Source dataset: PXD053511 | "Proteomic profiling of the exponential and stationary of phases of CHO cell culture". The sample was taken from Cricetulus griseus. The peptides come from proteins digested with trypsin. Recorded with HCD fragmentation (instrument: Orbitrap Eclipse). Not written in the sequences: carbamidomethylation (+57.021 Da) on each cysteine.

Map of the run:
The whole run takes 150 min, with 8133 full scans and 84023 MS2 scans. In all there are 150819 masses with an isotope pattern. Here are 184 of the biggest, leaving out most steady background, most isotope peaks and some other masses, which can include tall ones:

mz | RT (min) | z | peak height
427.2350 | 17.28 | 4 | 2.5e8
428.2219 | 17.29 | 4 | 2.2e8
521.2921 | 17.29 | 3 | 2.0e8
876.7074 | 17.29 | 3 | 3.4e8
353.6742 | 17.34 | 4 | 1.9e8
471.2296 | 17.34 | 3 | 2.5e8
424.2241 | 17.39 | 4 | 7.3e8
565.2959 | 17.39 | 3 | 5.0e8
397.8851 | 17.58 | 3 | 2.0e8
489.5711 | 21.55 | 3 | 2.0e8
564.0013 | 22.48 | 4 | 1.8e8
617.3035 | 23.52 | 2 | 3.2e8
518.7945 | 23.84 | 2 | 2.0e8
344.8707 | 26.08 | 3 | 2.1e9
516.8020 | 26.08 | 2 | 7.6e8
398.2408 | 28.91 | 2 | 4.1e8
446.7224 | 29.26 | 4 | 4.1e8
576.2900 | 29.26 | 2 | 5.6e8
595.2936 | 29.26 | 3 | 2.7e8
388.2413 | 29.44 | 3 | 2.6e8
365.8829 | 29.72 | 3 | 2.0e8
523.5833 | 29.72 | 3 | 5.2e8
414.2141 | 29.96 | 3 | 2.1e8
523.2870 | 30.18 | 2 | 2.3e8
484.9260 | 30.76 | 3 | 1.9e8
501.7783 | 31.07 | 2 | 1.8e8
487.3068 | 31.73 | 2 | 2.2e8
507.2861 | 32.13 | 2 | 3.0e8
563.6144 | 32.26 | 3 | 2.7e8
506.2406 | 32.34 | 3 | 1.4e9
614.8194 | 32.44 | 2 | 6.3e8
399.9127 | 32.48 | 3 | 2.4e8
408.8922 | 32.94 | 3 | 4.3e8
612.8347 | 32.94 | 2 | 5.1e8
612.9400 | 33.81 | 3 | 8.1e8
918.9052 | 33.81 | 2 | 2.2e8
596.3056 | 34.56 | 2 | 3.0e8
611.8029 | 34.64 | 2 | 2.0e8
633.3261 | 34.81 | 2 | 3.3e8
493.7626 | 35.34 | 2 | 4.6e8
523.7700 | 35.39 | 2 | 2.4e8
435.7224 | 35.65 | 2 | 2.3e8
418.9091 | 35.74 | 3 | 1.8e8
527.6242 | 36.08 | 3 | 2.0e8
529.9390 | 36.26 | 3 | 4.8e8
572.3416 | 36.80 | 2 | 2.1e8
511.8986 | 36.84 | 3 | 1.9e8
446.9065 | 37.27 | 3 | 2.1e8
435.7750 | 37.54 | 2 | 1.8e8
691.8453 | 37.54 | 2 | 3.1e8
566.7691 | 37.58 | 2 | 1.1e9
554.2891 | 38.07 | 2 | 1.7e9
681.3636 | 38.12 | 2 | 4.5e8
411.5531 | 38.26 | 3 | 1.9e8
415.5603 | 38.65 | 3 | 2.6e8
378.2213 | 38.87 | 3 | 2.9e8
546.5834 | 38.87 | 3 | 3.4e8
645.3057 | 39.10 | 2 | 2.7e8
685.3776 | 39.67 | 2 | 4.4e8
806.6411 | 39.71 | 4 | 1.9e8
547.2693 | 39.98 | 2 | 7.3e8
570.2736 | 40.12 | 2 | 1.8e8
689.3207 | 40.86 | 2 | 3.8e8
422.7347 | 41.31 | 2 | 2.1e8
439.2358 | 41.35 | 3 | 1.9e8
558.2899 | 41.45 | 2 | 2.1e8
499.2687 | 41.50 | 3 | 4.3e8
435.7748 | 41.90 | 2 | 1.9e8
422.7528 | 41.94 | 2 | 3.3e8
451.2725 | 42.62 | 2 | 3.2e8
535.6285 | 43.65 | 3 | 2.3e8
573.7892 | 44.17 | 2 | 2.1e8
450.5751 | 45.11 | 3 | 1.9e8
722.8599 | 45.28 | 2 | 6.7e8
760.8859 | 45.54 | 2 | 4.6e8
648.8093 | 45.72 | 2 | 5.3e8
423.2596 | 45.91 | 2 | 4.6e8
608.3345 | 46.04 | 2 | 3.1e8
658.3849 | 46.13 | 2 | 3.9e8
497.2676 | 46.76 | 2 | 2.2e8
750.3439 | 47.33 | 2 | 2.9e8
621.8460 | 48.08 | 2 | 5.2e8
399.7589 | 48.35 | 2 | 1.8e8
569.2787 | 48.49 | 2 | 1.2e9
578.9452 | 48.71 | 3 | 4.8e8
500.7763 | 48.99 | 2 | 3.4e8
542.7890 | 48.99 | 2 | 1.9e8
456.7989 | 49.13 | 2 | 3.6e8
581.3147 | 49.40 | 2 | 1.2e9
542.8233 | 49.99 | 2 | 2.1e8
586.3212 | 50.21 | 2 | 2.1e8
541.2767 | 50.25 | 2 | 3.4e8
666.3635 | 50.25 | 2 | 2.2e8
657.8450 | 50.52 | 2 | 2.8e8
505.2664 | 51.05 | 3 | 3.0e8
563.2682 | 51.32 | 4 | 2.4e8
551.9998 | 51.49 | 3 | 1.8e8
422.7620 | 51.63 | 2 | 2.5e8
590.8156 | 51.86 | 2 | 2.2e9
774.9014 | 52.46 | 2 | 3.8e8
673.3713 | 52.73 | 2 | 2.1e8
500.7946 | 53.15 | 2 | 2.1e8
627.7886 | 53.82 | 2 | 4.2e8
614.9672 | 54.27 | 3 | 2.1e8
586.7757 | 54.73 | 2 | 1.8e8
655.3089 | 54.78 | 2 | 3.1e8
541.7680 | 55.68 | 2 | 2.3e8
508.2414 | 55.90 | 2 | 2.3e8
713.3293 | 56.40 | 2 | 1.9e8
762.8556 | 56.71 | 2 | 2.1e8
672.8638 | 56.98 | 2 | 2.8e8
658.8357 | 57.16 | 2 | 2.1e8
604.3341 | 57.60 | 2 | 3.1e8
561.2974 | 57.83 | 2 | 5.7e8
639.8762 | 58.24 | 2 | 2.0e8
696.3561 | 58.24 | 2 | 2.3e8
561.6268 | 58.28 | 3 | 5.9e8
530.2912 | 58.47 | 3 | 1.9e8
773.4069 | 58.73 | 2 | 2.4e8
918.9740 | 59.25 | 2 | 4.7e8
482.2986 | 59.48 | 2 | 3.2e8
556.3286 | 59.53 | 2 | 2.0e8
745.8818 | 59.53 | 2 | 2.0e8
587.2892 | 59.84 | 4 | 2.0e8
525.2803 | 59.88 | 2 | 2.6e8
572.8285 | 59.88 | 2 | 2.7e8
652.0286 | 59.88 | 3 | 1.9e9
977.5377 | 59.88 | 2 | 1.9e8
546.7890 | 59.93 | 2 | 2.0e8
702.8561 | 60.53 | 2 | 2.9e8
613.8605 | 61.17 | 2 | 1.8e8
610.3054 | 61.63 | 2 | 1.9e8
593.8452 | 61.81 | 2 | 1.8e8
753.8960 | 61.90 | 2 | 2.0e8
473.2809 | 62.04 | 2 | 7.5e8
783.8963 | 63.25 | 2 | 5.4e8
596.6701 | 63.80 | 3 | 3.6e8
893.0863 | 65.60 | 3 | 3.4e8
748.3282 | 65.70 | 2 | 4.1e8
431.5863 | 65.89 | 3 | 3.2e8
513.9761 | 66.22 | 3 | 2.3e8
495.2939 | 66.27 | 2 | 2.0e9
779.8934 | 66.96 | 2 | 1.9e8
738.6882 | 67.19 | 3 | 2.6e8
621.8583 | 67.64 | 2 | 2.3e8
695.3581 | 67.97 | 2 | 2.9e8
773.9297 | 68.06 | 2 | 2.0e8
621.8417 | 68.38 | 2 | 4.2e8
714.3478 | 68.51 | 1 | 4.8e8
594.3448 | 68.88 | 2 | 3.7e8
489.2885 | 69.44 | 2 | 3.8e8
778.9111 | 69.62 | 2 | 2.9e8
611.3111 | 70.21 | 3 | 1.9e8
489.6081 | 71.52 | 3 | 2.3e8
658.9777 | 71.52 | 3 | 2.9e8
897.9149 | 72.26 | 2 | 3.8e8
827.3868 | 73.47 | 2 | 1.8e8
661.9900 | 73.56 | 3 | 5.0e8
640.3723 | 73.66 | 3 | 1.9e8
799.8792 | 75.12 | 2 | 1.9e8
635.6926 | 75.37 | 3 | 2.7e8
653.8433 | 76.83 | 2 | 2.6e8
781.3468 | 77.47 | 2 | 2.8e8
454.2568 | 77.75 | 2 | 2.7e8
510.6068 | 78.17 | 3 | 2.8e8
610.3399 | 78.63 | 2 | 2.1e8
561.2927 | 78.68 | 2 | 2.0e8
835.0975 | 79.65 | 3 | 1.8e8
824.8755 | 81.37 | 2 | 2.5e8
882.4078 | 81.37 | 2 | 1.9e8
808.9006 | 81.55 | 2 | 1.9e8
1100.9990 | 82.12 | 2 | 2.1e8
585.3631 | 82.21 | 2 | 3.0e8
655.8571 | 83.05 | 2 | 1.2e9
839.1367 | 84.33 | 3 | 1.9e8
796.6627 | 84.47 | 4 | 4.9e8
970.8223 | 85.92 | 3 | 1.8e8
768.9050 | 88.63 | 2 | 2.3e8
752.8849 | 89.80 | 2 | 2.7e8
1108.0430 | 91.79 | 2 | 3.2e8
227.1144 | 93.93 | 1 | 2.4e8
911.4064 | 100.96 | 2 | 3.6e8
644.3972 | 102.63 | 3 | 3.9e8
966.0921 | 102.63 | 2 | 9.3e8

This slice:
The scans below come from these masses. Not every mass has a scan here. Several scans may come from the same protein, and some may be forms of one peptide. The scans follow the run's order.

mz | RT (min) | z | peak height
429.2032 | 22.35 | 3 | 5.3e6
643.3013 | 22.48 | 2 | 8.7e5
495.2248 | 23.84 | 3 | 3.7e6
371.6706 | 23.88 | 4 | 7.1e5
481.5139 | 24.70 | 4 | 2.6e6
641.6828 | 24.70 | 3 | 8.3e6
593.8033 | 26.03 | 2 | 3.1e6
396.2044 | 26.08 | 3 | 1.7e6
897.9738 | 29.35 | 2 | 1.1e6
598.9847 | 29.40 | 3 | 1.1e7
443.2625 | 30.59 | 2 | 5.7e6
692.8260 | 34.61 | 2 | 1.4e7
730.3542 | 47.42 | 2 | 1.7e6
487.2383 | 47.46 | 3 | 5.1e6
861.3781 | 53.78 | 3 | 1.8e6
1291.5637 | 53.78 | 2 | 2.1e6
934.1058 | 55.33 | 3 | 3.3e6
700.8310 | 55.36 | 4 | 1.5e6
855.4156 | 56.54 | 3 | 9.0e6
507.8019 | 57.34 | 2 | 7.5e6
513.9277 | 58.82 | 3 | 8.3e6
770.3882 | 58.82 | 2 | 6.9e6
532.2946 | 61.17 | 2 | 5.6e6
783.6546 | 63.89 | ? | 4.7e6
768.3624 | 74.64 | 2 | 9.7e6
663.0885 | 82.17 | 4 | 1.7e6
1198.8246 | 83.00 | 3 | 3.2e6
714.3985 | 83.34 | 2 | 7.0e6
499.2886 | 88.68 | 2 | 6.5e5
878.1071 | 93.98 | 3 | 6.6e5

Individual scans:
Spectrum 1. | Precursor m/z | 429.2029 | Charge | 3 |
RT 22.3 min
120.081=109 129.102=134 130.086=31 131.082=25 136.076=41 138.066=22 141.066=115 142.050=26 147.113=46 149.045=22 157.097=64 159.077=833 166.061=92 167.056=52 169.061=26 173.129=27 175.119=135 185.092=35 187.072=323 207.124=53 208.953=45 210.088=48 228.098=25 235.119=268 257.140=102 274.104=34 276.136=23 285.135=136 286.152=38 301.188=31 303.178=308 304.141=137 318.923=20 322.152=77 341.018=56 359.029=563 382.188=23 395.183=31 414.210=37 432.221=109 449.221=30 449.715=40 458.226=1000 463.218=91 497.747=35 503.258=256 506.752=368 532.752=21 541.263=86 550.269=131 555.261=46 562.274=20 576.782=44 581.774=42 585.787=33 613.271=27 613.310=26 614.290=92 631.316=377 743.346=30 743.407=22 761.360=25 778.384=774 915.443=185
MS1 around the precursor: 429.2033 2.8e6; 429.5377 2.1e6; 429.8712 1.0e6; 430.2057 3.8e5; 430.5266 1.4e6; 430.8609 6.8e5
Ion assignments: 175.119 is y1; 303.178 is y2; 432.221 is y3; 503.258 is y4; 631.316 is y5; 778.384 is y6; 915.443 is y7; 458.226 is y7++; 506.752 is y8++; 550.269 is y9++; 585.787 is y10++; 187.072 is b2; 274.104 is b3; 286.152 is y2-NH3; 414.210 is y3-H2O; 613.310 is y5-H2O; 614.290 is y5-NH3; 761.360 is y6-NH3; 449.221 is y7-H2O++; 449.715 is y7-NH3++; 497.747 is y8-H2O++; 541.263 is y9-H2O++; 576.782 is y10-H2O++; 169.061 is b2-H2O; 159.077 is a2; 157.097 is internal SP-CO; 185.092 is internal SP; 207.124 is internal PH-CO; 235.119 is internal PH; 257.140 is internal HF-CO; 276.136 is internal FQ; 285.135 is internal HF; 304.141 is internal SPH-H2O; 322.152 is internal SPH; 382.188 is internal PHF; 120.081 is imm F
Proposed sequence: DASPHFQAEQR (99%)
From: Protein unc-84-like B (Sun2, G3I2J5)

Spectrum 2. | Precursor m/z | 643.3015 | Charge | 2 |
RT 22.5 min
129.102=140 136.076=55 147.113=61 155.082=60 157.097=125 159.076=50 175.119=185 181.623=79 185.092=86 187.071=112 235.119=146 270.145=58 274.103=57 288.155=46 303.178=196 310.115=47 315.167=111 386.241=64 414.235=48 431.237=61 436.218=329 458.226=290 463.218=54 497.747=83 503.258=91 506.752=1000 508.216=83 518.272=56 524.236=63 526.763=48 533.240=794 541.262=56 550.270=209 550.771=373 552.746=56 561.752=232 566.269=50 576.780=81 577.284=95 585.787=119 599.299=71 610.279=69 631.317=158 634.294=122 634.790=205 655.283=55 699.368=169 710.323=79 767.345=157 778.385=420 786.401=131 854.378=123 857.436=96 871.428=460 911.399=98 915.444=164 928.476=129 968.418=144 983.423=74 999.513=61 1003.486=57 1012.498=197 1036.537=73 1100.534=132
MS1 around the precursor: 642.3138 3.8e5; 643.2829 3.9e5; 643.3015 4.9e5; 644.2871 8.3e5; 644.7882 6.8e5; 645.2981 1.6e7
The same neutral mass as scan 1, at another charge and at about the same time. Shared peaks include that scan's y4, y5, y6, y7, y7++, y8++, y9++ and y10++.
Ion assignments: 175.119 is y1; 303.178 is y2; 503.258 is y4; 631.317 is y5; 778.385 is y6; 915.444 is y7; 458.226 is y7++; 1012.498 is y8; 506.752 is y8++; 550.270 is y9++; 585.787 is y10++; 187.071 is b2; 274.103 is b3; 508.216 is b5; 655.283 is b6; 854.378 is b8; 983.423 is b9; 497.747 is y8-H2O++; 541.262 is y9-H2O++; 576.780 is y10-H2O++; 159.076 is a2; 634.294 is parent-H2O++; 634.790 is parent-NH3++; 157.097 is internal SP-CO; 185.092 is internal SP; 235.119 is internal PH; 710.323 is internal PHFQAE; 577.284 is y10-H2O++ isotope
Proposed sequence: DASPHFQAEQR (99%)
From: Protein unc-84-like B (Sun2, G3I2J5)

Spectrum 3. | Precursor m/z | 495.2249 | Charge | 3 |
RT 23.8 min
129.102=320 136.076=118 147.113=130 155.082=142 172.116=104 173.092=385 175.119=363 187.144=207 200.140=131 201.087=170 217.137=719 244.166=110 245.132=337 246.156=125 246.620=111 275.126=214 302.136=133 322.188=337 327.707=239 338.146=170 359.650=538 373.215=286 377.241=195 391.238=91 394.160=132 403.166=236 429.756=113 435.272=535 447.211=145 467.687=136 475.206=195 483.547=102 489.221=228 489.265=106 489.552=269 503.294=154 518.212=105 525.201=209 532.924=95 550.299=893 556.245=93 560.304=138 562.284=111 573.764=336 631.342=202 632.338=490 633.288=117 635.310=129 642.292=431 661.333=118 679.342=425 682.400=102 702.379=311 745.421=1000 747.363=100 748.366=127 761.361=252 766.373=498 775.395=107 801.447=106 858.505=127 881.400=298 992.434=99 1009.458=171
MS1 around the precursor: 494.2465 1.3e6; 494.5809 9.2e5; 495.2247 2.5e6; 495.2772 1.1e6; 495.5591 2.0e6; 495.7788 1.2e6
Ion assignments: 175.119 is y1; 322.188 is y2; 435.272 is y3; 550.299 is y4; 679.342 is y5; 766.373 is y6; 881.400 is y7; 1009.458 is y8; 573.764 is y9++; 642.292 is y10++; 201.087 is b2; 338.146 is b3; 475.206 is b4; 302.136 is b5++; 359.650 is b6++; 403.166 is b7++; 467.687 is b8++; 525.201 is b9++; 661.333 is y5-H2O; 748.366 is y6-H2O; 992.434 is y8-NH3; 633.288 is y10-H2O++; 394.160 is b7-H2O++; 173.092 is a2; 447.211 is a4; 489.221 is parent-H2O+++; 489.552 is parent-NH3+++; 275.126 is internal HH; 518.212 is internal HHQD
Proposed sequence: AEHHQDSEDLFR (99%)
From: Protein unc-84-like B (Sun2, G3I2J5)
Probable co-eluting peptide: MIIEEAKR (2+), giving 245.132 is b2; 503.294 is y4; 632.338 is y5; 745.421 is y6; 858.505 is y7

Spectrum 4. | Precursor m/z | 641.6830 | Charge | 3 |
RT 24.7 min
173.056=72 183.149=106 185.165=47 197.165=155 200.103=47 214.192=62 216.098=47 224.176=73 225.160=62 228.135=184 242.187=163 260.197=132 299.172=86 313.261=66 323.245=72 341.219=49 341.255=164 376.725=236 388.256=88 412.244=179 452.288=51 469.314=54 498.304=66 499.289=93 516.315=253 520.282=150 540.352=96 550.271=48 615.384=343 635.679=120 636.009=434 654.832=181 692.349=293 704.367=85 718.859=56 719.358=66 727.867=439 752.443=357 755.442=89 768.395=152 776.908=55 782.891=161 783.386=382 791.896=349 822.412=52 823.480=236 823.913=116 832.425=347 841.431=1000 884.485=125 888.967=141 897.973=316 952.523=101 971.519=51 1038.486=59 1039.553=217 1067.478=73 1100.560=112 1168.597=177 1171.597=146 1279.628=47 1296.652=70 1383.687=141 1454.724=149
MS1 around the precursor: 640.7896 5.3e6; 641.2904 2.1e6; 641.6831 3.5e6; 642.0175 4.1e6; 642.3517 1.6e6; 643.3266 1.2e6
Ion assignments: 260.197 is y2; 388.256 is y3; 516.315 is y4; 615.384 is y5; 752.443 is y6; 376.725 is y6++; 823.480 is y7; 412.244 is y7++; 952.523 is y8; 1039.553 is y9; 520.282 is y9++; 1168.597 is y10; 1296.652 is y11; 1383.687 is y12; 692.349 is y12++; 1454.724 is y13; 727.867 is y13++; 791.896 is y14++; 841.431 is y15++; 897.973 is y16++; 242.187 is b2; 341.255 is b3; 469.314 is b4; 540.352 is b5; 755.442 is b7; 884.485 is b8; 971.519 is b9; 1100.560 is b10; 1171.597 is b11; 654.832 is b12++; 704.367 is b13++; 768.395 is b14++; 832.425 is b15++; 888.967 is b16++; 498.304 is y4-H2O; 499.289 is y4-NH3; 1279.628 is y11-NH3; 718.859 is y13-H2O++; 719.358 is y13-NH3++; 782.891 is y14-H2O++; 783.386 is y14-NH3++; 224.176 is b2-H2O; 225.160 is b2-NH3; 323.245 is b3-H2O; 452.288 is b4-NH3; 823.913 is b15-NH3++; 214.192 is a2; 313.261 is a3; 635.679 is parent-H2O+++; 636.009 is parent-NH3+++; 200.103 is internal QA; 216.098 is internal SQ; 228.135 is internal VQ; 299.172 is internal VQA; 341.219 is internal IVQ
Proposed sequence: KIVQASQESEAHVQQLK (99%)
From: Protein unc-84-like B (Sun2, G3I2J5)

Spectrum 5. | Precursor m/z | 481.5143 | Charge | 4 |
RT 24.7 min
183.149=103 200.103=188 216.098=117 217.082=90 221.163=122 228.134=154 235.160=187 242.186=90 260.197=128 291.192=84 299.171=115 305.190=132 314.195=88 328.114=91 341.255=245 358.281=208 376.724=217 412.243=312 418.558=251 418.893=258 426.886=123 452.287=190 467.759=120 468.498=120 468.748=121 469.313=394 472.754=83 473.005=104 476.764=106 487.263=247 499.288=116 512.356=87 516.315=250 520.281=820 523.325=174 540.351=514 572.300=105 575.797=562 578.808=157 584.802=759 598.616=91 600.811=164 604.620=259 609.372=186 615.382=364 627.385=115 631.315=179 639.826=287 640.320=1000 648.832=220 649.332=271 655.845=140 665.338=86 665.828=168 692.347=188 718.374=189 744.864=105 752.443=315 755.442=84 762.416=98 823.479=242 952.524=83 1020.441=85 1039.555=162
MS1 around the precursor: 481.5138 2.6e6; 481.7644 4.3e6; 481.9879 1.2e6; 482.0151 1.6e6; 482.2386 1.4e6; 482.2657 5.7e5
Same neutral mass as scan 4, at another charge and at about the same time. The peaks in common include scan 4's y6, y6++, y7, y7++, y8, y9, y9++ and y12++.
Ion assignments: 260.197 is y2; 516.315 is y4; 615.382 is y5; 752.443 is y6; 376.724 is y6++; 823.479 is y7; 412.243 is y7++; 952.524 is y8; 476.764 is y8++; 1039.555 is y9; 520.281 is y9++; 584.802 is y10++; 648.832 is y11++; 692.347 is y12++; 242.186 is b2; 341.255 is b3; 469.313 is b4; 235.160 is b4++; 540.351 is b5; 627.385 is b6; 314.195 is b6++; 755.442 is b7; 499.288 is y4-NH3; 467.759 is y8-H2O++; 575.797 is y10-H2O++; 639.826 is y11-H2O++; 640.320 is y11-NH3++; 452.287 is b4-NH3; 523.325 is b5-NH3; 609.372 is b6-H2O; 305.190 is b6-H2O++; 512.356 is a5; 200.103 is internal QA; 216.098 is internal SQ; 217.082 is internal ES; 228.134 is internal VQ; 299.171 is internal VQA; 649.332 is y11++ isotope
Proposed sequence: KIVQASQESEAHVQQLK (99%)
From: Protein unc-84-like B (Sun2, G3I2J5)

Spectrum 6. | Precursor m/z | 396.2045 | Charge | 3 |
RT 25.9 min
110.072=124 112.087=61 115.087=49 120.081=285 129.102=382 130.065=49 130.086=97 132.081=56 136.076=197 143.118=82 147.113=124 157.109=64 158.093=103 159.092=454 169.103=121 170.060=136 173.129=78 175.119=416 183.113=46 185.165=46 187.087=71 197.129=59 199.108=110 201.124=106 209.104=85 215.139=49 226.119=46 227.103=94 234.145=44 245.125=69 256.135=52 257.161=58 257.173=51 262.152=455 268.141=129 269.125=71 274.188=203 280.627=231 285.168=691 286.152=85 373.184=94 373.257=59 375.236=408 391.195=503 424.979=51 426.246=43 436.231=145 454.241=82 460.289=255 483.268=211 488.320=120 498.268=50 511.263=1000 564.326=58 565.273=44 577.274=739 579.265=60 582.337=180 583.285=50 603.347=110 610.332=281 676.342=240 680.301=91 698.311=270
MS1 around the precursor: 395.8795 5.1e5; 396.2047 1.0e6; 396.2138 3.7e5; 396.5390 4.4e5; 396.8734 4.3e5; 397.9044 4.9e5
Ion assignments: 175.119 is y1; 262.152 is y2; 391.195 is y3; 577.274 is y4; 676.342 is y5; 285.168 is b2; 511.263 is b4; 256.135 is b4++; 610.332 is b5; 157.109 is y1-H2O; 158.093 is y1-NH3; 245.125 is y2-NH3; 373.184 is y3-H2O; 280.627 is y4-NH3++; 268.141 is b2-NH3; 257.173 is a2; 483.268 is a4; 582.337 is a5; 199.108 is internal PE-CO; 226.119 is internal QP; 227.103 is internal PE; 112.087 is imm R-NH3; 159.092 is imm W
Proposed sequence: RQPEVWESR (99%)
From: Protein unc-84-like B (Sun2, G3I2J5)

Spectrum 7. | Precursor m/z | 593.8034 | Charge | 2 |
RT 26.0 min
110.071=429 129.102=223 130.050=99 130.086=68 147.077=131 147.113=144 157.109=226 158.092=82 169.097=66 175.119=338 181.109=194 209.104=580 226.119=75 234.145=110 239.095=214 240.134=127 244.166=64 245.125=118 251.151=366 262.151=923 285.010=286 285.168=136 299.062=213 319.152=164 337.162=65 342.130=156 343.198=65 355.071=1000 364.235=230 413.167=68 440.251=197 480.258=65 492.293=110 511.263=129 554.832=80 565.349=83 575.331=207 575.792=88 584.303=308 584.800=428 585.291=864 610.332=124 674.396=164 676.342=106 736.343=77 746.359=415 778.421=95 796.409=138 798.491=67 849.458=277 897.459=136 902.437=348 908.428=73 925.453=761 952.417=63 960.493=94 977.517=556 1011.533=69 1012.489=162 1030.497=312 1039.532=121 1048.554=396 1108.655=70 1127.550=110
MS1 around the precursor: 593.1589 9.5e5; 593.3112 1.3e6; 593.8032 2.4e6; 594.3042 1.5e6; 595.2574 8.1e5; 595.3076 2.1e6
The same neutral mass as scan 6, in a different charge state and at about the same time. Shared peaks include that scan's b2, b4, b5, y1, y2 and y5.
Ion assignments: 175.119 is y1; 262.151 is y2; 676.342 is y5; 902.437 is y7; 1030.497 is y8; 285.168 is b2; 511.263 is b4; 610.332 is b5; 796.409 is b6; 925.453 is b7; 1012.489 is b8; 157.109 is y1-H2O; 158.092 is y1-NH3; 245.125 is y2-NH3; 908.428 is b7-NH3; 897.459 is a7; 584.800 is parent-H2O++; 585.291 is parent-NH3++
Proposed sequence: RQPEVWESR (99%)
From: Protein unc-84-like B (Sun2, G3I2J5)
Probable co-eluting peptide: HAQANGFSVVR (2+), giving 209.104 is b2; 337.162 is b3; 778.421 is y7; 849.458 is y8; 977.517 is y9; 1048.554 is y10

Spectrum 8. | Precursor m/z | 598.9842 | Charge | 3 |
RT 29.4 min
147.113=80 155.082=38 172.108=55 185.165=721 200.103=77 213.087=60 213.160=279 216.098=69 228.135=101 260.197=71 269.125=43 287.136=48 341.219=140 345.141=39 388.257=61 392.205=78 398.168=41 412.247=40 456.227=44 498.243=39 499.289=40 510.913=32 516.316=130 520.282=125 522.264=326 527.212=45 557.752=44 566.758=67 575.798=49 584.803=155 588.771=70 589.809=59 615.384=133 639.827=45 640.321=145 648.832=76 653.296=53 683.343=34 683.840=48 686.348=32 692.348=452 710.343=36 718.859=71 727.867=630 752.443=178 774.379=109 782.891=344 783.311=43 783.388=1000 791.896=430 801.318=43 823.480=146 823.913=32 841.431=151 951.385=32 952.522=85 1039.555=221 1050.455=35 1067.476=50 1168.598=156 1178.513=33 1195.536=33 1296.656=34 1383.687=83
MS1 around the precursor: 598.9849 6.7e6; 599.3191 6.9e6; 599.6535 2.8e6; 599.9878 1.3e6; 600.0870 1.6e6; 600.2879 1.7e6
Compared with scan 4, this peptide measures about 128.10 Da lighter. Recurring here: that scan's y9++, y10, y11, y12, y12++, y13++, y14++ and y15++. Moved by the same mass, divided by the ion's charge: scan 4's b3 to 213.160 (b2 here), b4 to 341.219 (b3 here), b13++ to 640.321 (b12++ here).
Ion assignments: 147.113 is y1; 260.197 is y2; 388.257 is y3; 516.316 is y4; 615.384 is y5; 752.443 is y6; 823.480 is y7; 412.247 is y7++; 952.522 is y8; 1039.555 is y9; 520.282 is y9++; 1168.598 is y10; 584.803 is y10++; 1296.656 is y11; 648.832 is y11++; 1383.687 is y12; 692.348 is y12++; 727.867 is y13++; 791.896 is y14++; 841.431 is y15++; 213.160 is b2; 341.219 is b3; 499.289 is b5; 640.321 is b12++; 575.798 is y10-H2O++; 639.827 is y11-H2O++; 683.343 is y12-H2O++; 683.840 is y12-NH3++; 718.859 is y13-H2O++; 782.891 is y14-H2O++; 783.388 is y14-NH3++; 185.165 is a2; 172.108 is internal QA-CO; 200.103 is internal QA; 216.098 is internal SQ; 228.135 is internal VQ; 269.125 is internal QAS-H2O; 287.136 is internal QAS; 345.141 is internal SQE
Proposed sequence: IVQASQESEAHVQQLK (99%)
From: Protein unc-84-like B (Sun2, G3I2J5)

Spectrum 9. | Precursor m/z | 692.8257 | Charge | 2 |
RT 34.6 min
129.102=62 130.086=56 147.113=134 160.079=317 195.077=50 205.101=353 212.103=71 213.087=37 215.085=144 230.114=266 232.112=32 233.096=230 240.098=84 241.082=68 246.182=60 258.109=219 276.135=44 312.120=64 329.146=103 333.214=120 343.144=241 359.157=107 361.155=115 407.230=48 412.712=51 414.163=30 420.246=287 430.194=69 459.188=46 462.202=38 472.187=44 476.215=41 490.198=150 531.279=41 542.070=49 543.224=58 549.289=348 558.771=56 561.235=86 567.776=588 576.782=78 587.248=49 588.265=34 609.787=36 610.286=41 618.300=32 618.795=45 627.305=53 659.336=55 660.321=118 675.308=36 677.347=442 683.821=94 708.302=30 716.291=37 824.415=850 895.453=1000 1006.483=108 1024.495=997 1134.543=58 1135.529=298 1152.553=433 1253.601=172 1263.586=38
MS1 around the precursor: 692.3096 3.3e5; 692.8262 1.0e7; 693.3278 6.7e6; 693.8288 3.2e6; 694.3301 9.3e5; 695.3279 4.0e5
Ion assignments: 147.113 is y1; 246.182 is y2; 333.214 is y3; 420.246 is y4; 549.289 is y5; 677.347 is y6; 824.415 is y7; 412.712 is y7++; 895.453 is y8; 1024.495 is y9; 1152.553 is y10; 576.782 is y10++; 1253.601 is y11; 627.305 is y11++; 233.096 is b2; 361.155 is b3; 490.198 is b4; 561.235 is b5; 708.302 is b6; 129.102 is y1-H2O; 130.086 is y1-NH3; 531.279 is y5-H2O; 659.336 is y6-H2O; 660.321 is y6-NH3; 1006.483 is y9-H2O; 1134.543 is y10-H2O; 1135.529 is y10-NH3; 567.776 is y10-H2O++; 618.300 is y11-H2O++; 618.795 is y11-NH3++; 215.085 is b2-H2O; 343.144 is b3-H2O; 472.187 is b4-H2O; 543.224 is b5-H2O; 205.101 is a2; 462.202 is a4; 683.821 is parent-H2O++; 212.103 is internal TQ-H2O; 230.114 is internal TQ; 240.098 is internal QE-H2O; 258.109 is internal QE; 276.135 is internal FQ; 329.146 is internal QEA; 359.157 is internal TQE; 430.194 is internal TQEA; 476.215 is internal QEAF
Proposed sequence: MTQEAFQESSVK (99%)
From: Protein unc-84-like B (Sun2, G3I2J5)

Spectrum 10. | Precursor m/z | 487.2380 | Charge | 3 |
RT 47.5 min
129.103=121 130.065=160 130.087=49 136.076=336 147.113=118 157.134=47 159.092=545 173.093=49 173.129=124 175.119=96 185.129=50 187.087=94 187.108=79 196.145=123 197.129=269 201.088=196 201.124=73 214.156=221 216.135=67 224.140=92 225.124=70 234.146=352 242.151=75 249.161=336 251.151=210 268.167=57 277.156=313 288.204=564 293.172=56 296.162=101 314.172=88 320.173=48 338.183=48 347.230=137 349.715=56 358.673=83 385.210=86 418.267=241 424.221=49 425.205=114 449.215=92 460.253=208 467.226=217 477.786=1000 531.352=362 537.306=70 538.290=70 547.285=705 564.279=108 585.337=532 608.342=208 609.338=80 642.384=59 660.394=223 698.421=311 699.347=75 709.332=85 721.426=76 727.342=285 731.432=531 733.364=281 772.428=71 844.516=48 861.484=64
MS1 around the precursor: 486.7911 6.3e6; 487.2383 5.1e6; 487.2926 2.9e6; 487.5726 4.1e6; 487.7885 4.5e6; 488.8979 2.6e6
Ion assignments: 175.119 is y1; 288.204 is y2; 460.253 is y4; 547.285 is y5; 733.364 is y6; 251.151 is b2; 338.183 is b3; 467.226 is b4; 564.279 is b5; 727.342 is b6; 358.673 is y6-NH3++; 320.173 is b3-H2O; 449.215 is b4-H2O; 709.332 is b6-H2O; 699.347 is a6; 136.076 is imm Y; 159.092 is imm W
Proposed sequence: LHSEPYWSGDLR (99%)
From: Protein unc-84-like B (Sun2, G3I2J5)
Probable co-eluting peptide: QLAELAISK (2+), giving 147.113 is y1; 234.146 is y2; 242.151 is b2; 347.230 is y3; 418.267 is y4; 531.352 is y5; 660.394 is y6; 731.432 is y7; 844.516 is y8

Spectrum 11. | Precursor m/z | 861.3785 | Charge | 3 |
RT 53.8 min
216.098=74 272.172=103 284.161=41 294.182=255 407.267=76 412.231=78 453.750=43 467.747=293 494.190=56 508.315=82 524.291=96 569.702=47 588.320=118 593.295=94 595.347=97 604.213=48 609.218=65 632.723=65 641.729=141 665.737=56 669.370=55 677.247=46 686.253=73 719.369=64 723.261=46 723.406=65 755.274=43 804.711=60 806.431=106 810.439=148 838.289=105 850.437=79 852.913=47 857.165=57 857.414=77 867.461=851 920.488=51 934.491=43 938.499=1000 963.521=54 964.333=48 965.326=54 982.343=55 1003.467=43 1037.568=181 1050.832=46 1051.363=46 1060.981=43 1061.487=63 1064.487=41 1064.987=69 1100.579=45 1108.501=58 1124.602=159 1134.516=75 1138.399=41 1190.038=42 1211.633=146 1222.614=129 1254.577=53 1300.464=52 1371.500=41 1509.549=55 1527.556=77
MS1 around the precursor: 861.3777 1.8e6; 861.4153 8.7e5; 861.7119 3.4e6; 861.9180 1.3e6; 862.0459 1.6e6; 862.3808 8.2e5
Ion assignments: 294.182 is y2; 407.267 is y3; 508.315 is y4; 595.347 is y5; 723.406 is y6; 810.439 is y7; 867.461 is y8; 938.499 is y9; 1037.568 is y10; 1124.602 is y11; 1211.633 is y12; 494.190 is b4; 609.218 is b5; 723.261 is b6; 838.289 is b7; 982.343 is b9; 1300.464 is b13; 1371.500 is b14; 850.437 is y8-NH3; 920.488 is y9-H2O; 964.333 is b9-H2O; 1051.363 is b10-H2O; 1138.399 is b11-H2O; 1527.556 is b16-H2O; 216.098 is internal SQ
Proposed sequence: YSQDDNDGSSSSGASSVAGSQSTLFK (99%)
From: Protein unc-84-like B (Sun2, G3I2J5)
Probable co-eluting peptide: VSTRPQHQIQFDEEMDNSSLHLEKPSDFK (4+), giving 593.295 is y5; 669.370 is b6; 806.431 is b7; 934.491 is b8; 963.521 is y8; 1100.579 is y9

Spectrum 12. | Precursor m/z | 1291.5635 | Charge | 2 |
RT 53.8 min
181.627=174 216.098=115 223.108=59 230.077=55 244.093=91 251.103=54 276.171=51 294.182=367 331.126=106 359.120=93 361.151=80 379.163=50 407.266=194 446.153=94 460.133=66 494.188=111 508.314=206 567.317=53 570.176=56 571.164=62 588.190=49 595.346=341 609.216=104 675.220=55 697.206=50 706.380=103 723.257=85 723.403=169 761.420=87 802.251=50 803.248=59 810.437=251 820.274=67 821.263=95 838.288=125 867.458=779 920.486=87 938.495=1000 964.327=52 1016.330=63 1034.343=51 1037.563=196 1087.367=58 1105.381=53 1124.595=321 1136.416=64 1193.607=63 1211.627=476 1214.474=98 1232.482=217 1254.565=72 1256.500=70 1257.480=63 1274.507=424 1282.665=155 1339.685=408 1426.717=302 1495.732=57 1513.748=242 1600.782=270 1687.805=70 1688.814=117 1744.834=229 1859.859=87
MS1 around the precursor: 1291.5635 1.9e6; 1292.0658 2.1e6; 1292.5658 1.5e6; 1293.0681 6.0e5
Same neutral mass as scan 11, at another charge and at about the same time. The peaks in common include scan 11's y5, y6, y7, y8, y9, y10, y11 and y12.
Ion assignments: 294.182 is y2; 407.266 is y3; 508.314 is y4; 595.346 is y5; 723.403 is y6; 810.437 is y7; 867.458 is y8; 938.495 is y9; 1037.563 is y10; 1124.595 is y11; 1211.627 is y12; 1282.665 is y13; 1339.685 is y14; 1426.717 is y15; 1513.748 is y16; 1600.782 is y17; 1687.805 is y18; 1744.834 is y19; 1859.859 is y20; 251.103 is b2; 379.163 is b3; 494.188 is b4; 609.216 is b5; 723.257 is b6; 838.288 is b7; 276.171 is y2-H2O; 706.380 is y6-NH3; 920.486 is y9-H2O; 1193.607 is y12-H2O; 1495.732 is y16-H2O; 361.151 is b3-H2O; 820.274 is b7-H2O; 821.263 is b7-NH3; 964.327 is b9-H2O; 223.108 is a2; 216.098 is internal SQ; 230.077 is internal DN; 244.093 is internal QD; 331.126 is internal SQD; 359.120 is internal QDD; 446.153 is internal SQDD; 460.133 is internal DDND; 1688.814 is y18 isotope
Proposed sequence: YSQDDNDGSSSSGASSVAGSQSTLFK (99%)
From: Protein unc-84-like B (Sun2, G3I2J5)

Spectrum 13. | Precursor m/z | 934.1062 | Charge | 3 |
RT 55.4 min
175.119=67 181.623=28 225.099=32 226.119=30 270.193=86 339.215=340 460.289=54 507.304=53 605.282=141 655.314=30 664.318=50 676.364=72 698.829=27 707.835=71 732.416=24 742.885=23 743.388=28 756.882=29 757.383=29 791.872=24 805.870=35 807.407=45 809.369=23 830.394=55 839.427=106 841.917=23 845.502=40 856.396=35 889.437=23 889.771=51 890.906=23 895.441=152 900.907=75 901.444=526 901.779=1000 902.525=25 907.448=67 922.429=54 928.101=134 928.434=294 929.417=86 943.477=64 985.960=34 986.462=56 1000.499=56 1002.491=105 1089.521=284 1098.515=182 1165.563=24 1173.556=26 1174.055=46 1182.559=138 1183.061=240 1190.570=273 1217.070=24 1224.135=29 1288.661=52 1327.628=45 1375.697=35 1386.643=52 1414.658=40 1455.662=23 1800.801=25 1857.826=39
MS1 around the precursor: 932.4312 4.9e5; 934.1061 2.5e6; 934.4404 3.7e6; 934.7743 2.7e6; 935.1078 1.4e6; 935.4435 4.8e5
Ion assignments: 175.119 is y1; 460.289 is y4; 676.364 is y6; 839.427 is y7; 1002.491 is y8; 1089.521 is y9; 1190.570 is y10; 1327.628 is y11; 664.318 is y11++; 1414.658 is y12; 707.835 is y12++; 1800.801 is y16; 900.907 is y16++; 1857.826 is y17; 929.417 is y17++; 985.960 is y18++; 1098.515 is y20++; 1182.559 is y22++; 270.193 is b2; 605.282 is b5; 830.394 is b7; 943.477 is b8; 1000.499 is b9; 1386.643 is b13; 805.870 is b15++; 856.396 is b16++; 655.314 is y11-H2O++; 698.829 is y12-H2O++; 1174.055 is y22-NH3++; 1217.070 is y23-H3PO4++; 339.215 is b3-H3PO4; 507.304 is b5-H3PO4; 732.416 is b7-H3PO4; 845.502 is b8-H3PO4; 902.525 is b9-H3PO4; 1288.661 is b13-H3PO4; 1375.697 is b14-H3PO4; 1455.662 is b14-H2O; 756.882 is b15-H3PO4++; 807.407 is b16-H3PO4++; 890.906 is b17-H2O++; 901.444 is parent-H3PO4+++; 928.101 is parent-H2O+++; 928.434 is parent-NH3+++; 225.099 is internal SH; 226.119 is internal PQ; 757.383 is b15-H3PO4++ isotope; 901.779 is parent-H3PO4+++ isotope; 986.462 is y18++ isotope; 1183.061 is y22++ isotope
Proposed sequence: RLS[Phospho]PAPQLGPSSDSHTSYYSESVVR (99%)
From: Protein unc-84-like B (Sun2, G3I2J5)

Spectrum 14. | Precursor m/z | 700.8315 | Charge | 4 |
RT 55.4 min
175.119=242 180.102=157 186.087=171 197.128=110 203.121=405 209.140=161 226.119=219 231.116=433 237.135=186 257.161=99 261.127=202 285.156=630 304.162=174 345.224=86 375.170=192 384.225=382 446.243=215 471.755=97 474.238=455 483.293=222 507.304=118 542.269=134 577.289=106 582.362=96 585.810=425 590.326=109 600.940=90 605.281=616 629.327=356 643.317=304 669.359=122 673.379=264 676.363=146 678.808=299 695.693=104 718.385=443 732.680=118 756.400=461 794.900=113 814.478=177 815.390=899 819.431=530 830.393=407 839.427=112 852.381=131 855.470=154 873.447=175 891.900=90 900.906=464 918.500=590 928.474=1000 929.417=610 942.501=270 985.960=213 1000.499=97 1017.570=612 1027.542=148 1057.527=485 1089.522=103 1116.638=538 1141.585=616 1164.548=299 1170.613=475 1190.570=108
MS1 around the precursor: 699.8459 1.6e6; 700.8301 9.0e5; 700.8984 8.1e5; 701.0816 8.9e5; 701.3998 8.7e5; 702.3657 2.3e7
Same neutral mass as scan 13, in a different charge state and at about the same time. The peaks in common include that scan's y1, y6, y7, y9, y10, y16++, y17++ and y18++.
Ion assignments: 175.119 is y1; 676.363 is y6; 839.427 is y7; 1089.522 is y9; 1190.570 is y10; 852.381 is y15++; 900.906 is y16++; 600.940 is y16+++; 929.417 is y17++; 985.960 is y18++; 732.680 is y20+++; 605.281 is b5; 830.393 is b7; 1000.499 is b9; 257.161 is y2-NH3; 891.900 is y16-H2O++; 507.304 is b5-H3PO4; 577.289 is a5
Proposed sequence: RLS[Phospho]PAPQLGPSSDSHTSYYSESVVR (85%)
From: Protein unc-84-like B (Sun2, G3I2J5)

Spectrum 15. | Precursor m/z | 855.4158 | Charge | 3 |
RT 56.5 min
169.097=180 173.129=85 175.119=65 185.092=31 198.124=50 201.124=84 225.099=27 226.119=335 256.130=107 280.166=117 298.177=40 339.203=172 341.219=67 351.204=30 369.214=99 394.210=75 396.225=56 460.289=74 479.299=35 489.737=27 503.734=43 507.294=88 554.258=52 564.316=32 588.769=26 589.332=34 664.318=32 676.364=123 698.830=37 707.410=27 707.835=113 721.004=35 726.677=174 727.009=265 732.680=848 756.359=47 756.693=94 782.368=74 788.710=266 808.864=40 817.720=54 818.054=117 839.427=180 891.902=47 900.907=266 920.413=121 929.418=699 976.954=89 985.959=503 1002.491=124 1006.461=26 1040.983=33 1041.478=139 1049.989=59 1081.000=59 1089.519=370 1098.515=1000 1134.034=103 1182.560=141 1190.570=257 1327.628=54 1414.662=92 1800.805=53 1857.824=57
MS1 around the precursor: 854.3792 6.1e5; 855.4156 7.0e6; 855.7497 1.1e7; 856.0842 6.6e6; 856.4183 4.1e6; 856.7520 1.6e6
Against scan 13, this peptide measures about 236.07 Da lighter. Shared peaks include that scan's y12++, y16, y16++, y17, y17++, y18++, y20++ and y22++. Moved by the same mass: scan 13's b5 to 369.214 (b4 here), b8 to 707.410 (b7 here).
Ion assignments: 175.119 is y1; 460.289 is y4; 589.332 is y5; 676.364 is y6; 839.427 is y7; 1002.491 is y8; 1089.519 is y9; 1190.570 is y10; 1327.628 is y11; 664.318 is y11++; 1414.662 is y12; 707.835 is y12++; 808.864 is y14++; 1800.805 is y16; 900.907 is y16++; 1857.824 is y17; 929.418 is y17++; 985.959 is y18++; 1049.989 is y19++; 1098.515 is y20++; 1134.034 is y21++; 756.359 is y21+++; 1182.560 is y22++; 788.710 is y22+++; 817.720 is y23+++; 201.124 is b2; 298.177 is b3; 369.214 is b4; 707.410 is b7; 698.830 is y12-H2O++; 891.902 is y16-H2O++; 920.413 is y17-H2O++; 976.954 is y18-H2O++; 1040.983 is y19-H2O++; 1041.478 is y19-NH3++; 280.166 is b3-H2O; 351.204 is b4-H2O; 173.129 is a2; 341.219 is a4; 169.097 is internal PA; 185.092 is internal SP; 198.124 is internal PQ-CO; 225.099 is internal SH; 226.119 is internal PQ; 256.130 is internal SPA; 339.203 is internal PQL; 394.210 is internal PAPQ; 396.225 is internal PQLG; 507.294 is internal PAPQL; 564.316 is internal PAPQLG; 756.693 is y21+++ isotope; 818.054 is y23+++ isotope
Proposed sequence: LSPAPQLGPSSDSHTSYYSESVVR (99%)
From: Protein unc-84-like B (Sun2, G3I2J5)

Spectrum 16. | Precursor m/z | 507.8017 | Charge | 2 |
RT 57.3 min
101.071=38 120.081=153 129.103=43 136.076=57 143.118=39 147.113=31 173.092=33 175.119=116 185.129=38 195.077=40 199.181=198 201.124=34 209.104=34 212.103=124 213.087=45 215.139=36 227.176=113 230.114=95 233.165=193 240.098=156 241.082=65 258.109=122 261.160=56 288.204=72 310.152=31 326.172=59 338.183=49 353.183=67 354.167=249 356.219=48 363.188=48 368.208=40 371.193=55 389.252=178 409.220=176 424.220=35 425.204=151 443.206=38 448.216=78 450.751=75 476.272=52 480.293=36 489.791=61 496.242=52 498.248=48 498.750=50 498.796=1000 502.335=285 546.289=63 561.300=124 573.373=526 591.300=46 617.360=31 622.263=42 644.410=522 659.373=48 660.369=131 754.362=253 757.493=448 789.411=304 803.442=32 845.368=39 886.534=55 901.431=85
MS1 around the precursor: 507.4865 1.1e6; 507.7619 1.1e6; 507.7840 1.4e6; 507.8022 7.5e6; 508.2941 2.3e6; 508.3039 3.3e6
Ion assignments: 175.119 is y1; 288.204 is y2; 389.252 is y3; 502.335 is y4; 573.373 is y5; 644.410 is y6; 757.493 is y7; 886.534 is y8; 258.109 is b2; 371.193 is b3; 240.098 is b2-H2O; 241.082 is b2-NH3; 353.183 is b3-H2O; 354.167 is b3-NH3; 424.220 is b4-H2O; 425.204 is b4-NH3; 496.242 is b5-NH3; 101.071 is a1; 230.114 is a2; 498.796 is parent-H2O++; 185.129 is internal LA; 215.139 is internal LT
Proposed sequence: QELAALTLR (99%)
From: Protein unc-84-like B (Sun2, G3I2J5)
Probable co-eluting peptide: LFYDISEK (2+), giving 147.113 is y1; 261.160 is b2; 363.188 is y3; 476.272 is y4; 591.300 is y5; 754.362 is y6; 901.431 is y7

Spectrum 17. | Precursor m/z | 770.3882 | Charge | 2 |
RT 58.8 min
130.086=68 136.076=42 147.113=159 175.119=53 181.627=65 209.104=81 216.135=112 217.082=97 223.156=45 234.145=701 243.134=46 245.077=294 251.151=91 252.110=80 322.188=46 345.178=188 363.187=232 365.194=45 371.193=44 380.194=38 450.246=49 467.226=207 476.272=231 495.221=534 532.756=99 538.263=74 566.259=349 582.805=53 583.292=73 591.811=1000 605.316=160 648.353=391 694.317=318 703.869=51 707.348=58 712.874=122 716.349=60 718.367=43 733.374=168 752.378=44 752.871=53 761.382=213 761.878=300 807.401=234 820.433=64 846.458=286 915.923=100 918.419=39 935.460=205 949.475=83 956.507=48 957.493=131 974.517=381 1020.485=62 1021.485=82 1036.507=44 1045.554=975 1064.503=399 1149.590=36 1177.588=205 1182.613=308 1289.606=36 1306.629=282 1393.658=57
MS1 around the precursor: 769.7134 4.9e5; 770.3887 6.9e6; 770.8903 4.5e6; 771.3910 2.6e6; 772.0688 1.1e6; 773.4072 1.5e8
Ion assignments: 147.113 is y1; 234.145 is y2; 363.187 is y3; 476.272 is y4; 605.316 is y5; 733.374 is y6; 846.458 is y7; 974.517 is y8; 1045.554 is y9; 1182.613 is y10; 591.811 is y10++; 648.353 is y11++; 712.874 is y12++; 245.077 is b2; 495.221 is b4; 566.259 is b5; 694.317 is b6; 807.401 is b7; 935.460 is b8; 1064.503 is b9; 532.756 is b9++; 1177.588 is b10; 1306.629 is b11; 1393.658 is b12; 130.086 is y1-NH3; 216.135 is y2-H2O; 345.178 is y3-H2O; 716.349 is y6-NH3; 956.507 is y8-H2O; 957.493 is y8-NH3; 582.805 is y10-H2O++; 583.292 is y10-NH3++; 703.869 is y12-H2O++; 1289.606 is b11-NH3; 217.082 is a2; 467.226 is a4; 538.263 is a5; 1036.507 is a9; 1149.590 is a10; 761.382 is parent-H2O++; 761.878 is parent-NH3++; 209.104 is internal HA; 223.156 is internal LH-CO; 243.134 is internal EL; 251.151 is internal LH; 322.188 is internal LHA; 371.193 is internal LQE; 380.194 is internal ELH; 450.246 is internal LHAQ
Proposed sequence: DELHAQLQELESK (99%)
From: Protein unc-84-like B (Sun2, G3I2J5)

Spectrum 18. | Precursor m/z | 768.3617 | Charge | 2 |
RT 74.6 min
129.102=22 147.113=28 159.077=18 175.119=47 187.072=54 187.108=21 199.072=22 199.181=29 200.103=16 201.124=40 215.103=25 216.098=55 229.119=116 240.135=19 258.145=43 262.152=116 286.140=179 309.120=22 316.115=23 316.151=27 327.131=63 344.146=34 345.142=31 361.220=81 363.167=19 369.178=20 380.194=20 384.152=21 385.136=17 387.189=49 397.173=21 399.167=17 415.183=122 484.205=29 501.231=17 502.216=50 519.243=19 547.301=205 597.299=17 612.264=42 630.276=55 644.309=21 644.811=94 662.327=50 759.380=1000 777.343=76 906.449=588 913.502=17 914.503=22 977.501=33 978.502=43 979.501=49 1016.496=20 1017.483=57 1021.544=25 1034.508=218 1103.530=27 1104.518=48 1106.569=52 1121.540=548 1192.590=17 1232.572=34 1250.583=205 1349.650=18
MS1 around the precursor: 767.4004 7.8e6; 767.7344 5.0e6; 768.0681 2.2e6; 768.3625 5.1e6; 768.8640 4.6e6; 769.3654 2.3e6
Ion assignments: 175.119 is y1; 262.152 is y2; 361.220 is y3; 547.301 is y4; 662.327 is y5; 759.380 is y6; 380.194 is y6++; 906.449 is y7; 1034.508 is y8; 1121.540 is y9; 1250.583 is y10; 1349.650 is y11; 187.072 is b2; 286.140 is b3; 415.183 is b4; 502.216 is b5; 630.276 is b6; 777.343 is b7; 1016.496 is y8-H2O; 1017.483 is y8-NH3; 1103.530 is y9-H2O; 1104.518 is y9-NH3; 1232.572 is y10-H2O; 397.173 is b4-H2O; 484.205 is b5-H2O; 612.264 is b6-H2O; 159.077 is a2; 258.145 is a3; 387.189 is a4; 187.108 is internal VS; 201.124 is internal VE-CO; 215.103 is internal DV; 216.098 is internal SQ; 229.119 is internal VE; 316.151 is internal VES; 327.131 is internal ESQ-H2O; 344.146 is internal DVE; 345.142 is internal ESQ; 363.167 is internal SQF; 399.167 is internal PDW
Proposed sequence: ADVESQFPDWVSR (99%)
From: Protein unc-84-like B (Sun2, G3I2J5)

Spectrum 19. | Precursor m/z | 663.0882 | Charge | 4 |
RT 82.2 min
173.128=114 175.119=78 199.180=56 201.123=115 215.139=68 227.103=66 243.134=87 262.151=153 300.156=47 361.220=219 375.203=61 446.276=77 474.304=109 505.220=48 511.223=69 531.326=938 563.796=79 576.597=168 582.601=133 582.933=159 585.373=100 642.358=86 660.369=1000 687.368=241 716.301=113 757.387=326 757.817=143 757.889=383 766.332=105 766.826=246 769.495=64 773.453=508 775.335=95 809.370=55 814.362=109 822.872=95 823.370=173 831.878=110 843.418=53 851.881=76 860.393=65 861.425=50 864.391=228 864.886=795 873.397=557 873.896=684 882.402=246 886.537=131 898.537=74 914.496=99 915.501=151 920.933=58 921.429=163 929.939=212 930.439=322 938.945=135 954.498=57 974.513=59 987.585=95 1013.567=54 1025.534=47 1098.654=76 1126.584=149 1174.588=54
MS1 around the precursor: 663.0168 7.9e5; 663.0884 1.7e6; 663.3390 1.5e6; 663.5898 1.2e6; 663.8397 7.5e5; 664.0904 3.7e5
Ion assignments: 175.119 is y1; 262.151 is y2; 361.220 is y3; 474.304 is y4; 531.326 is y5; 660.369 is y6; 773.453 is y7; 886.537 is y8; 987.585 is y9; 775.335 is b17++; 831.878 is b18++; 882.402 is b19++; 938.945 is b20++; 642.358 is y6-H2O; 716.301 is b16-NH3++; 766.332 is b17-H2O++; 766.826 is b17-NH3++; 822.872 is b18-H2O++; 823.370 is b18-NH3++; 873.397 is b19-H2O++; 873.896 is b19-NH3++; 929.939 is b20-H2O++; 930.439 is b20-NH3++; 173.128 is internal LS-CO; 201.123 is internal LS; 215.139 is internal TL; 243.134 is internal LE; 300.156 is internal LEG
Proposed sequence: QGATGHGGGSGLSHEDTLTLLEGLVSR (90%)
From: Protein unc-84-like B (Sun2, G3I2J5)

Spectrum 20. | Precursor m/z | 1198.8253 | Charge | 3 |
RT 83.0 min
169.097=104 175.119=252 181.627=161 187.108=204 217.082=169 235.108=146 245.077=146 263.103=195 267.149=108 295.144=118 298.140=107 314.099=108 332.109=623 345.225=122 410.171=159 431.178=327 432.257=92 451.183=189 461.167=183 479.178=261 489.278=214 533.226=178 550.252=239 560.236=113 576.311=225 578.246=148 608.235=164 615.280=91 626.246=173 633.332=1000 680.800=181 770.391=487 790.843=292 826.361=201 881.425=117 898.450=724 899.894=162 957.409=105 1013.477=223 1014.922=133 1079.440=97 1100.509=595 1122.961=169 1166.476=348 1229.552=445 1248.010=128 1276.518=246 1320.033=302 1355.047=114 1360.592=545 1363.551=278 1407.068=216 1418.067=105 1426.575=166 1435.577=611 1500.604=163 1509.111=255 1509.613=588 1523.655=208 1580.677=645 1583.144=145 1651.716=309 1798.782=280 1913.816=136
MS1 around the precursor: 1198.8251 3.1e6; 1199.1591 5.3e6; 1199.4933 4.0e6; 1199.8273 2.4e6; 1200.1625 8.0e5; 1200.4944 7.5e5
Ion assignments: 175.119 is y1; 345.225 is y3; 432.257 is y4; 489.278 is y5; 576.311 is y6; 633.332 is y7; 770.391 is y8; 898.450 is y9; 1013.477 is y10; 1100.509 is y11; 1229.552 is y12; 615.280 is y12++; 1360.592 is y13; 680.800 is y13++; 1523.655 is y14; 1580.677 is y15; 790.843 is y15++; 1651.716 is y16; 826.361 is y16++; 1798.782 is y17; 899.894 is y17++; 1913.816 is y18; 957.409 is y18++; 1014.922 is y19++; 1079.440 is y20++; 1122.961 is y21++; 1166.476 is y22++; 1248.010 is y23++; 1276.518 is y24++; 1320.033 is y25++; 1363.551 is y26++; 1407.068 is y27++; 1435.577 is y28++; 1509.111 is y29++; 187.108 is b2; 431.178 is b4; 578.246 is b5; 881.425 is y9-NH3; 1355.047 is y26-NH3++; 1426.575 is y28-H2O++; 1500.604 is y29-NH3++; 169.097 is b2-H2O; 298.140 is b3-H2O; 560.236 is b5-H2O; 550.252 is a5; 217.082 is internal SE; 235.108 is internal DF-CO; 245.077 is internal ED; 263.103 is internal DF; 267.149 is internal FF-CO; 295.144 is internal FF; 314.099 is internal SED-H2O; 332.109 is internal SED; 410.171 is internal DFF; 479.178 is internal SEDF; 1509.613 is y29++ isotope
Proposed sequence: VSEDFFGSSSGYSSEDDFAGYMESDQHGSGSGLR (99%)
From: Protein unc-84-like B (Sun2, G3I2J5)

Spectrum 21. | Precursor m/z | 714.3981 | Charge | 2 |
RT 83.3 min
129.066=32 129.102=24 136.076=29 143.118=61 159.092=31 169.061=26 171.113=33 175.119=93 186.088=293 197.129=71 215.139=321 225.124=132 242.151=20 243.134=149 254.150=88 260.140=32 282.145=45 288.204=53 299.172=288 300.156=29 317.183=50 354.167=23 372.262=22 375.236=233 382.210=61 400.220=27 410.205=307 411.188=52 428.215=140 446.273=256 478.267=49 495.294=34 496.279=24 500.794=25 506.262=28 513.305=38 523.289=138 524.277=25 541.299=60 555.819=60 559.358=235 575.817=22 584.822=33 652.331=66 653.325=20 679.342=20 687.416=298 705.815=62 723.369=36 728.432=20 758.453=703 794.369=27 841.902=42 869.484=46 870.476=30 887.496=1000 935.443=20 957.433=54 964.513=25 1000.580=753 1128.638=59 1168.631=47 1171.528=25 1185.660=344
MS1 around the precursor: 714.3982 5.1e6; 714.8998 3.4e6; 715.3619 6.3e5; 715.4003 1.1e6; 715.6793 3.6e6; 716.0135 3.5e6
Ion assignments: 175.119 is y1; 288.204 is y2; 375.236 is y3; 446.273 is y4; 559.358 is y5; 687.416 is y6; 758.453 is y7; 887.496 is y8; 1000.580 is y9; 500.794 is y9++; 1128.638 is y10; 1185.660 is y11; 243.134 is b2; 300.156 is b3; 428.215 is b4; 541.299 is b5; 869.484 is y8-H2O; 870.476 is y8-NH3; 555.819 is y10-H2O++; 1168.631 is y11-NH3; 584.822 is y11-NH3++; 225.124 is b2-H2O; 282.145 is b3-H2O; 410.205 is b4-H2O; 411.188 is b4-NH3; 523.289 is b5-H2O; 524.277 is b5-NH3; 652.331 is b6-H2O; 723.369 is b7-H2O; 964.513 is b9-H2O; 215.139 is a2; 400.220 is a4; 513.305 is a5; 143.118 is internal LG-CO; 171.113 is internal LG; 186.088 is internal GQ; 242.151 is internal QL; 299.172 is internal LGQ
Proposed sequence: ELGQLEAQLASLR (99%)
From: Protein unc-84-like B (Sun2, G3I2J5)

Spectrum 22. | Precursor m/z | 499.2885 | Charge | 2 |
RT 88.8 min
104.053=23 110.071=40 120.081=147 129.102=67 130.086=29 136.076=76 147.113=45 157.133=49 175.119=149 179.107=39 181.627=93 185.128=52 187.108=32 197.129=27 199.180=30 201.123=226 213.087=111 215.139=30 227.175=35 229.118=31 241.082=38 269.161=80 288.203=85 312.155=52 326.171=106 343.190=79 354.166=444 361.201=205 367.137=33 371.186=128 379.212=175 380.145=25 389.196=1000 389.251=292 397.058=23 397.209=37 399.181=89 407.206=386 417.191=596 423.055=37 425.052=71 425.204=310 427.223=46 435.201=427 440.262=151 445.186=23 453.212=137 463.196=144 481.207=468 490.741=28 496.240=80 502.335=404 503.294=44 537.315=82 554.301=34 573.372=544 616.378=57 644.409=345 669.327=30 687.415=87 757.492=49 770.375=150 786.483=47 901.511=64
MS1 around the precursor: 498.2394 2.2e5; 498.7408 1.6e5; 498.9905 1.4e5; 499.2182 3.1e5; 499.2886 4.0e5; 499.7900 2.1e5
Compared with scan 16, the neutral mass is about 17.03 Da lighter. Recurring here: scan 16's y1, y2, y3, y4, y5, y6 and y7. Moved by the same mass: that scan's b2 to 241.082, b3 to 354.166.
Ion assignments: 175.119 is y1; 288.203 is y2; 389.251 is y3; 502.335 is y4; 573.372 is y5; 644.409 is y6; 757.492 is y7; 241.082 is b2; 354.166 is b3; 425.204 is b4; 496.240 is b5; 213.087 is a2; 326.171 is a3; 397.209 is a4
Proposed sequence: [Gln->pyro-Glu]-QELAALTLR (99%)
From: Protein unc-84-like B (Sun2, G3I2J5)

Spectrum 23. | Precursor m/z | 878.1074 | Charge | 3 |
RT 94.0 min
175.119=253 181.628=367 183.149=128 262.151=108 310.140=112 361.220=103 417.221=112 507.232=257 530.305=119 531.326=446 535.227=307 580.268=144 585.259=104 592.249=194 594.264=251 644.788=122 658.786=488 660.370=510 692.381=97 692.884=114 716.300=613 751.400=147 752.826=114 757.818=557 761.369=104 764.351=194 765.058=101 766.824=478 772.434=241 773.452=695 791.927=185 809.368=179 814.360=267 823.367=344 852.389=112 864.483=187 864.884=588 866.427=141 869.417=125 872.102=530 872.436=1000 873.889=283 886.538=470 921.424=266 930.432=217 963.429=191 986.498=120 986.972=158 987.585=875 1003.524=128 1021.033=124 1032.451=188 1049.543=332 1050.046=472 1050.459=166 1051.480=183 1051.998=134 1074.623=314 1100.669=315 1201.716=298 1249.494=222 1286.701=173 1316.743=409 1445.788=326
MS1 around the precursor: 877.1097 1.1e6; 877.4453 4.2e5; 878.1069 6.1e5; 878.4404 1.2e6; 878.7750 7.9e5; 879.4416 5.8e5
Against scan 19, this peptide measures about 17.02 Da lighter. Recurring here: that scan's y1, y2, y3, y5, y6, y7, y8 and y9. Shifted by that mass, divided by the ion's charge: scan 19's b17++ to 766.824, b18++ to 823.367, b19++ to 873.889, b20++ to 930.432.
Ion assignments: 175.119 is y1; 262.151 is y2; 361.220 is y3; 531.326 is y5; 660.370 is y6; 773.452 is y7; 886.538 is y8; 987.585 is y9; 1100.669 is y10; 1201.716 is y11; 1316.743 is y12; 1445.788 is y13; 791.927 is y14++; 1021.033 is y20++; 1049.543 is y21++; 535.227 is b6; 592.249 is b7; 963.429 is b12; 1050.459 is b13; 594.264 is b14++; 658.786 is b15++; 716.300 is b16++; 766.824 is b17++; 823.367 is b18++; 873.889 is b19++; 930.432 is b20++; 986.972 is b21++; 1032.451 is b13-H2O; 585.259 is b14-H2O++; 757.818 is b17-H2O++; 814.360 is b18-H2O++; 864.884 is b19-H2O++; 921.424 is b20-H2O++; 507.232 is a6; 872.102 is parent-H2O+++; 872.436 is parent-NH3+++; 1050.046 is y21++ isotope
Proposed sequence: [Gln->pyro-Glu]-QGATGHGGGSGLSHEDTLTLLEGLVSR (99%)
From: Protein unc-84-like B (Sun2, G3I2J5)

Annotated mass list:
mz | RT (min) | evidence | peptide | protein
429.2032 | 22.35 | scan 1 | DASPHFQAEQR | Sun2
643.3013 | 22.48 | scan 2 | DASPHFQAEQR | Sun2
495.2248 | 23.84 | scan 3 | AEHHQDSEDLFR | Sun2
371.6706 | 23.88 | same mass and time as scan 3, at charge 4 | AEHHQDSEDLFR | Sun2
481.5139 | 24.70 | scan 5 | KIVQASQESEAHVQQLK | Sun2
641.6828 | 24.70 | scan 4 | KIVQASQESEAHVQQLK | Sun2
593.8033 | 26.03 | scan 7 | RQPEVWESR | Sun2
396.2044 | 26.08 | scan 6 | RQPEVWESR | Sun2
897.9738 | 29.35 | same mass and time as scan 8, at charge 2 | IVQASQESEAHVQQLK | Sun2
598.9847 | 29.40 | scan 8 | IVQASQESEAHVQQLK | Sun2
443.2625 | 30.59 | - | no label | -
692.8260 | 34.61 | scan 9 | MTQEAFQESSVK | Sun2
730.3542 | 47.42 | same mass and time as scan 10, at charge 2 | LHSEPYWSGDLR | Sun2
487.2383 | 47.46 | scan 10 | LHSEPYWSGDLR | Sun2
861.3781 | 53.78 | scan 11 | YSQDDNDGSSSSGASSVAGSQSTLFK | Sun2
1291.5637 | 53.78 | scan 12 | YSQDDNDGSSSSGASSVAGSQSTLFK | Sun2
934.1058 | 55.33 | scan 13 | RLS[Phospho]PAPQLGPSSDSHTSYYSESVVR | Sun2
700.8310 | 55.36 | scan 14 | RLS[Phospho]PAPQLGPSSDSHTSYYSESVVR | Sun2
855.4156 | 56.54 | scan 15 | LSPAPQLGPSSDSHTSYYSESVVR | Sun2
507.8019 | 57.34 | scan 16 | QELAALTLR | Sun2
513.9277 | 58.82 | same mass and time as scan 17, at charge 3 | DELHAQLQELESK | Sun2
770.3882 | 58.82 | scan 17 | DELHAQLQELESK | Sun2
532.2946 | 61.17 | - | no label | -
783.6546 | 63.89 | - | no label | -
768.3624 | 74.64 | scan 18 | ADVESQFPDWVSR | Sun2
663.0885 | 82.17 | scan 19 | QGATGHGGGSGLSHEDTLTLLEGLVSR | Sun2
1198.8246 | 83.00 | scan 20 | VSEDFFGSSSGYSSEDDFAGYMESDQHGSGSGLR | Sun2
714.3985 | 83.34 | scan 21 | ELGQLEAQLASLR | Sun2
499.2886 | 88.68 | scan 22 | [Gln->pyro-Glu]-QELAALTLR | Sun2
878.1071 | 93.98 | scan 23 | [Gln->pyro-Glu]-QGATGHGGGSGLSHEDTLTLLEGLVSR | Sun2

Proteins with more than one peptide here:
- Scans 1, 2, 3, 4, 5, 6, 7, 8, 9, 10, 11, 12, 13, 14, 15, 16, 17, 18, 19, 20, 21, 22 and 23: 16 peptides of Protein unc-84-like B (Sun2, G3I2J5). These scans cover residues 11-36, 52-76, 98-109, 133-166, 269-288, 325-351, 377-405, 411-444, 464-476 and 492-504 of its 730 residues.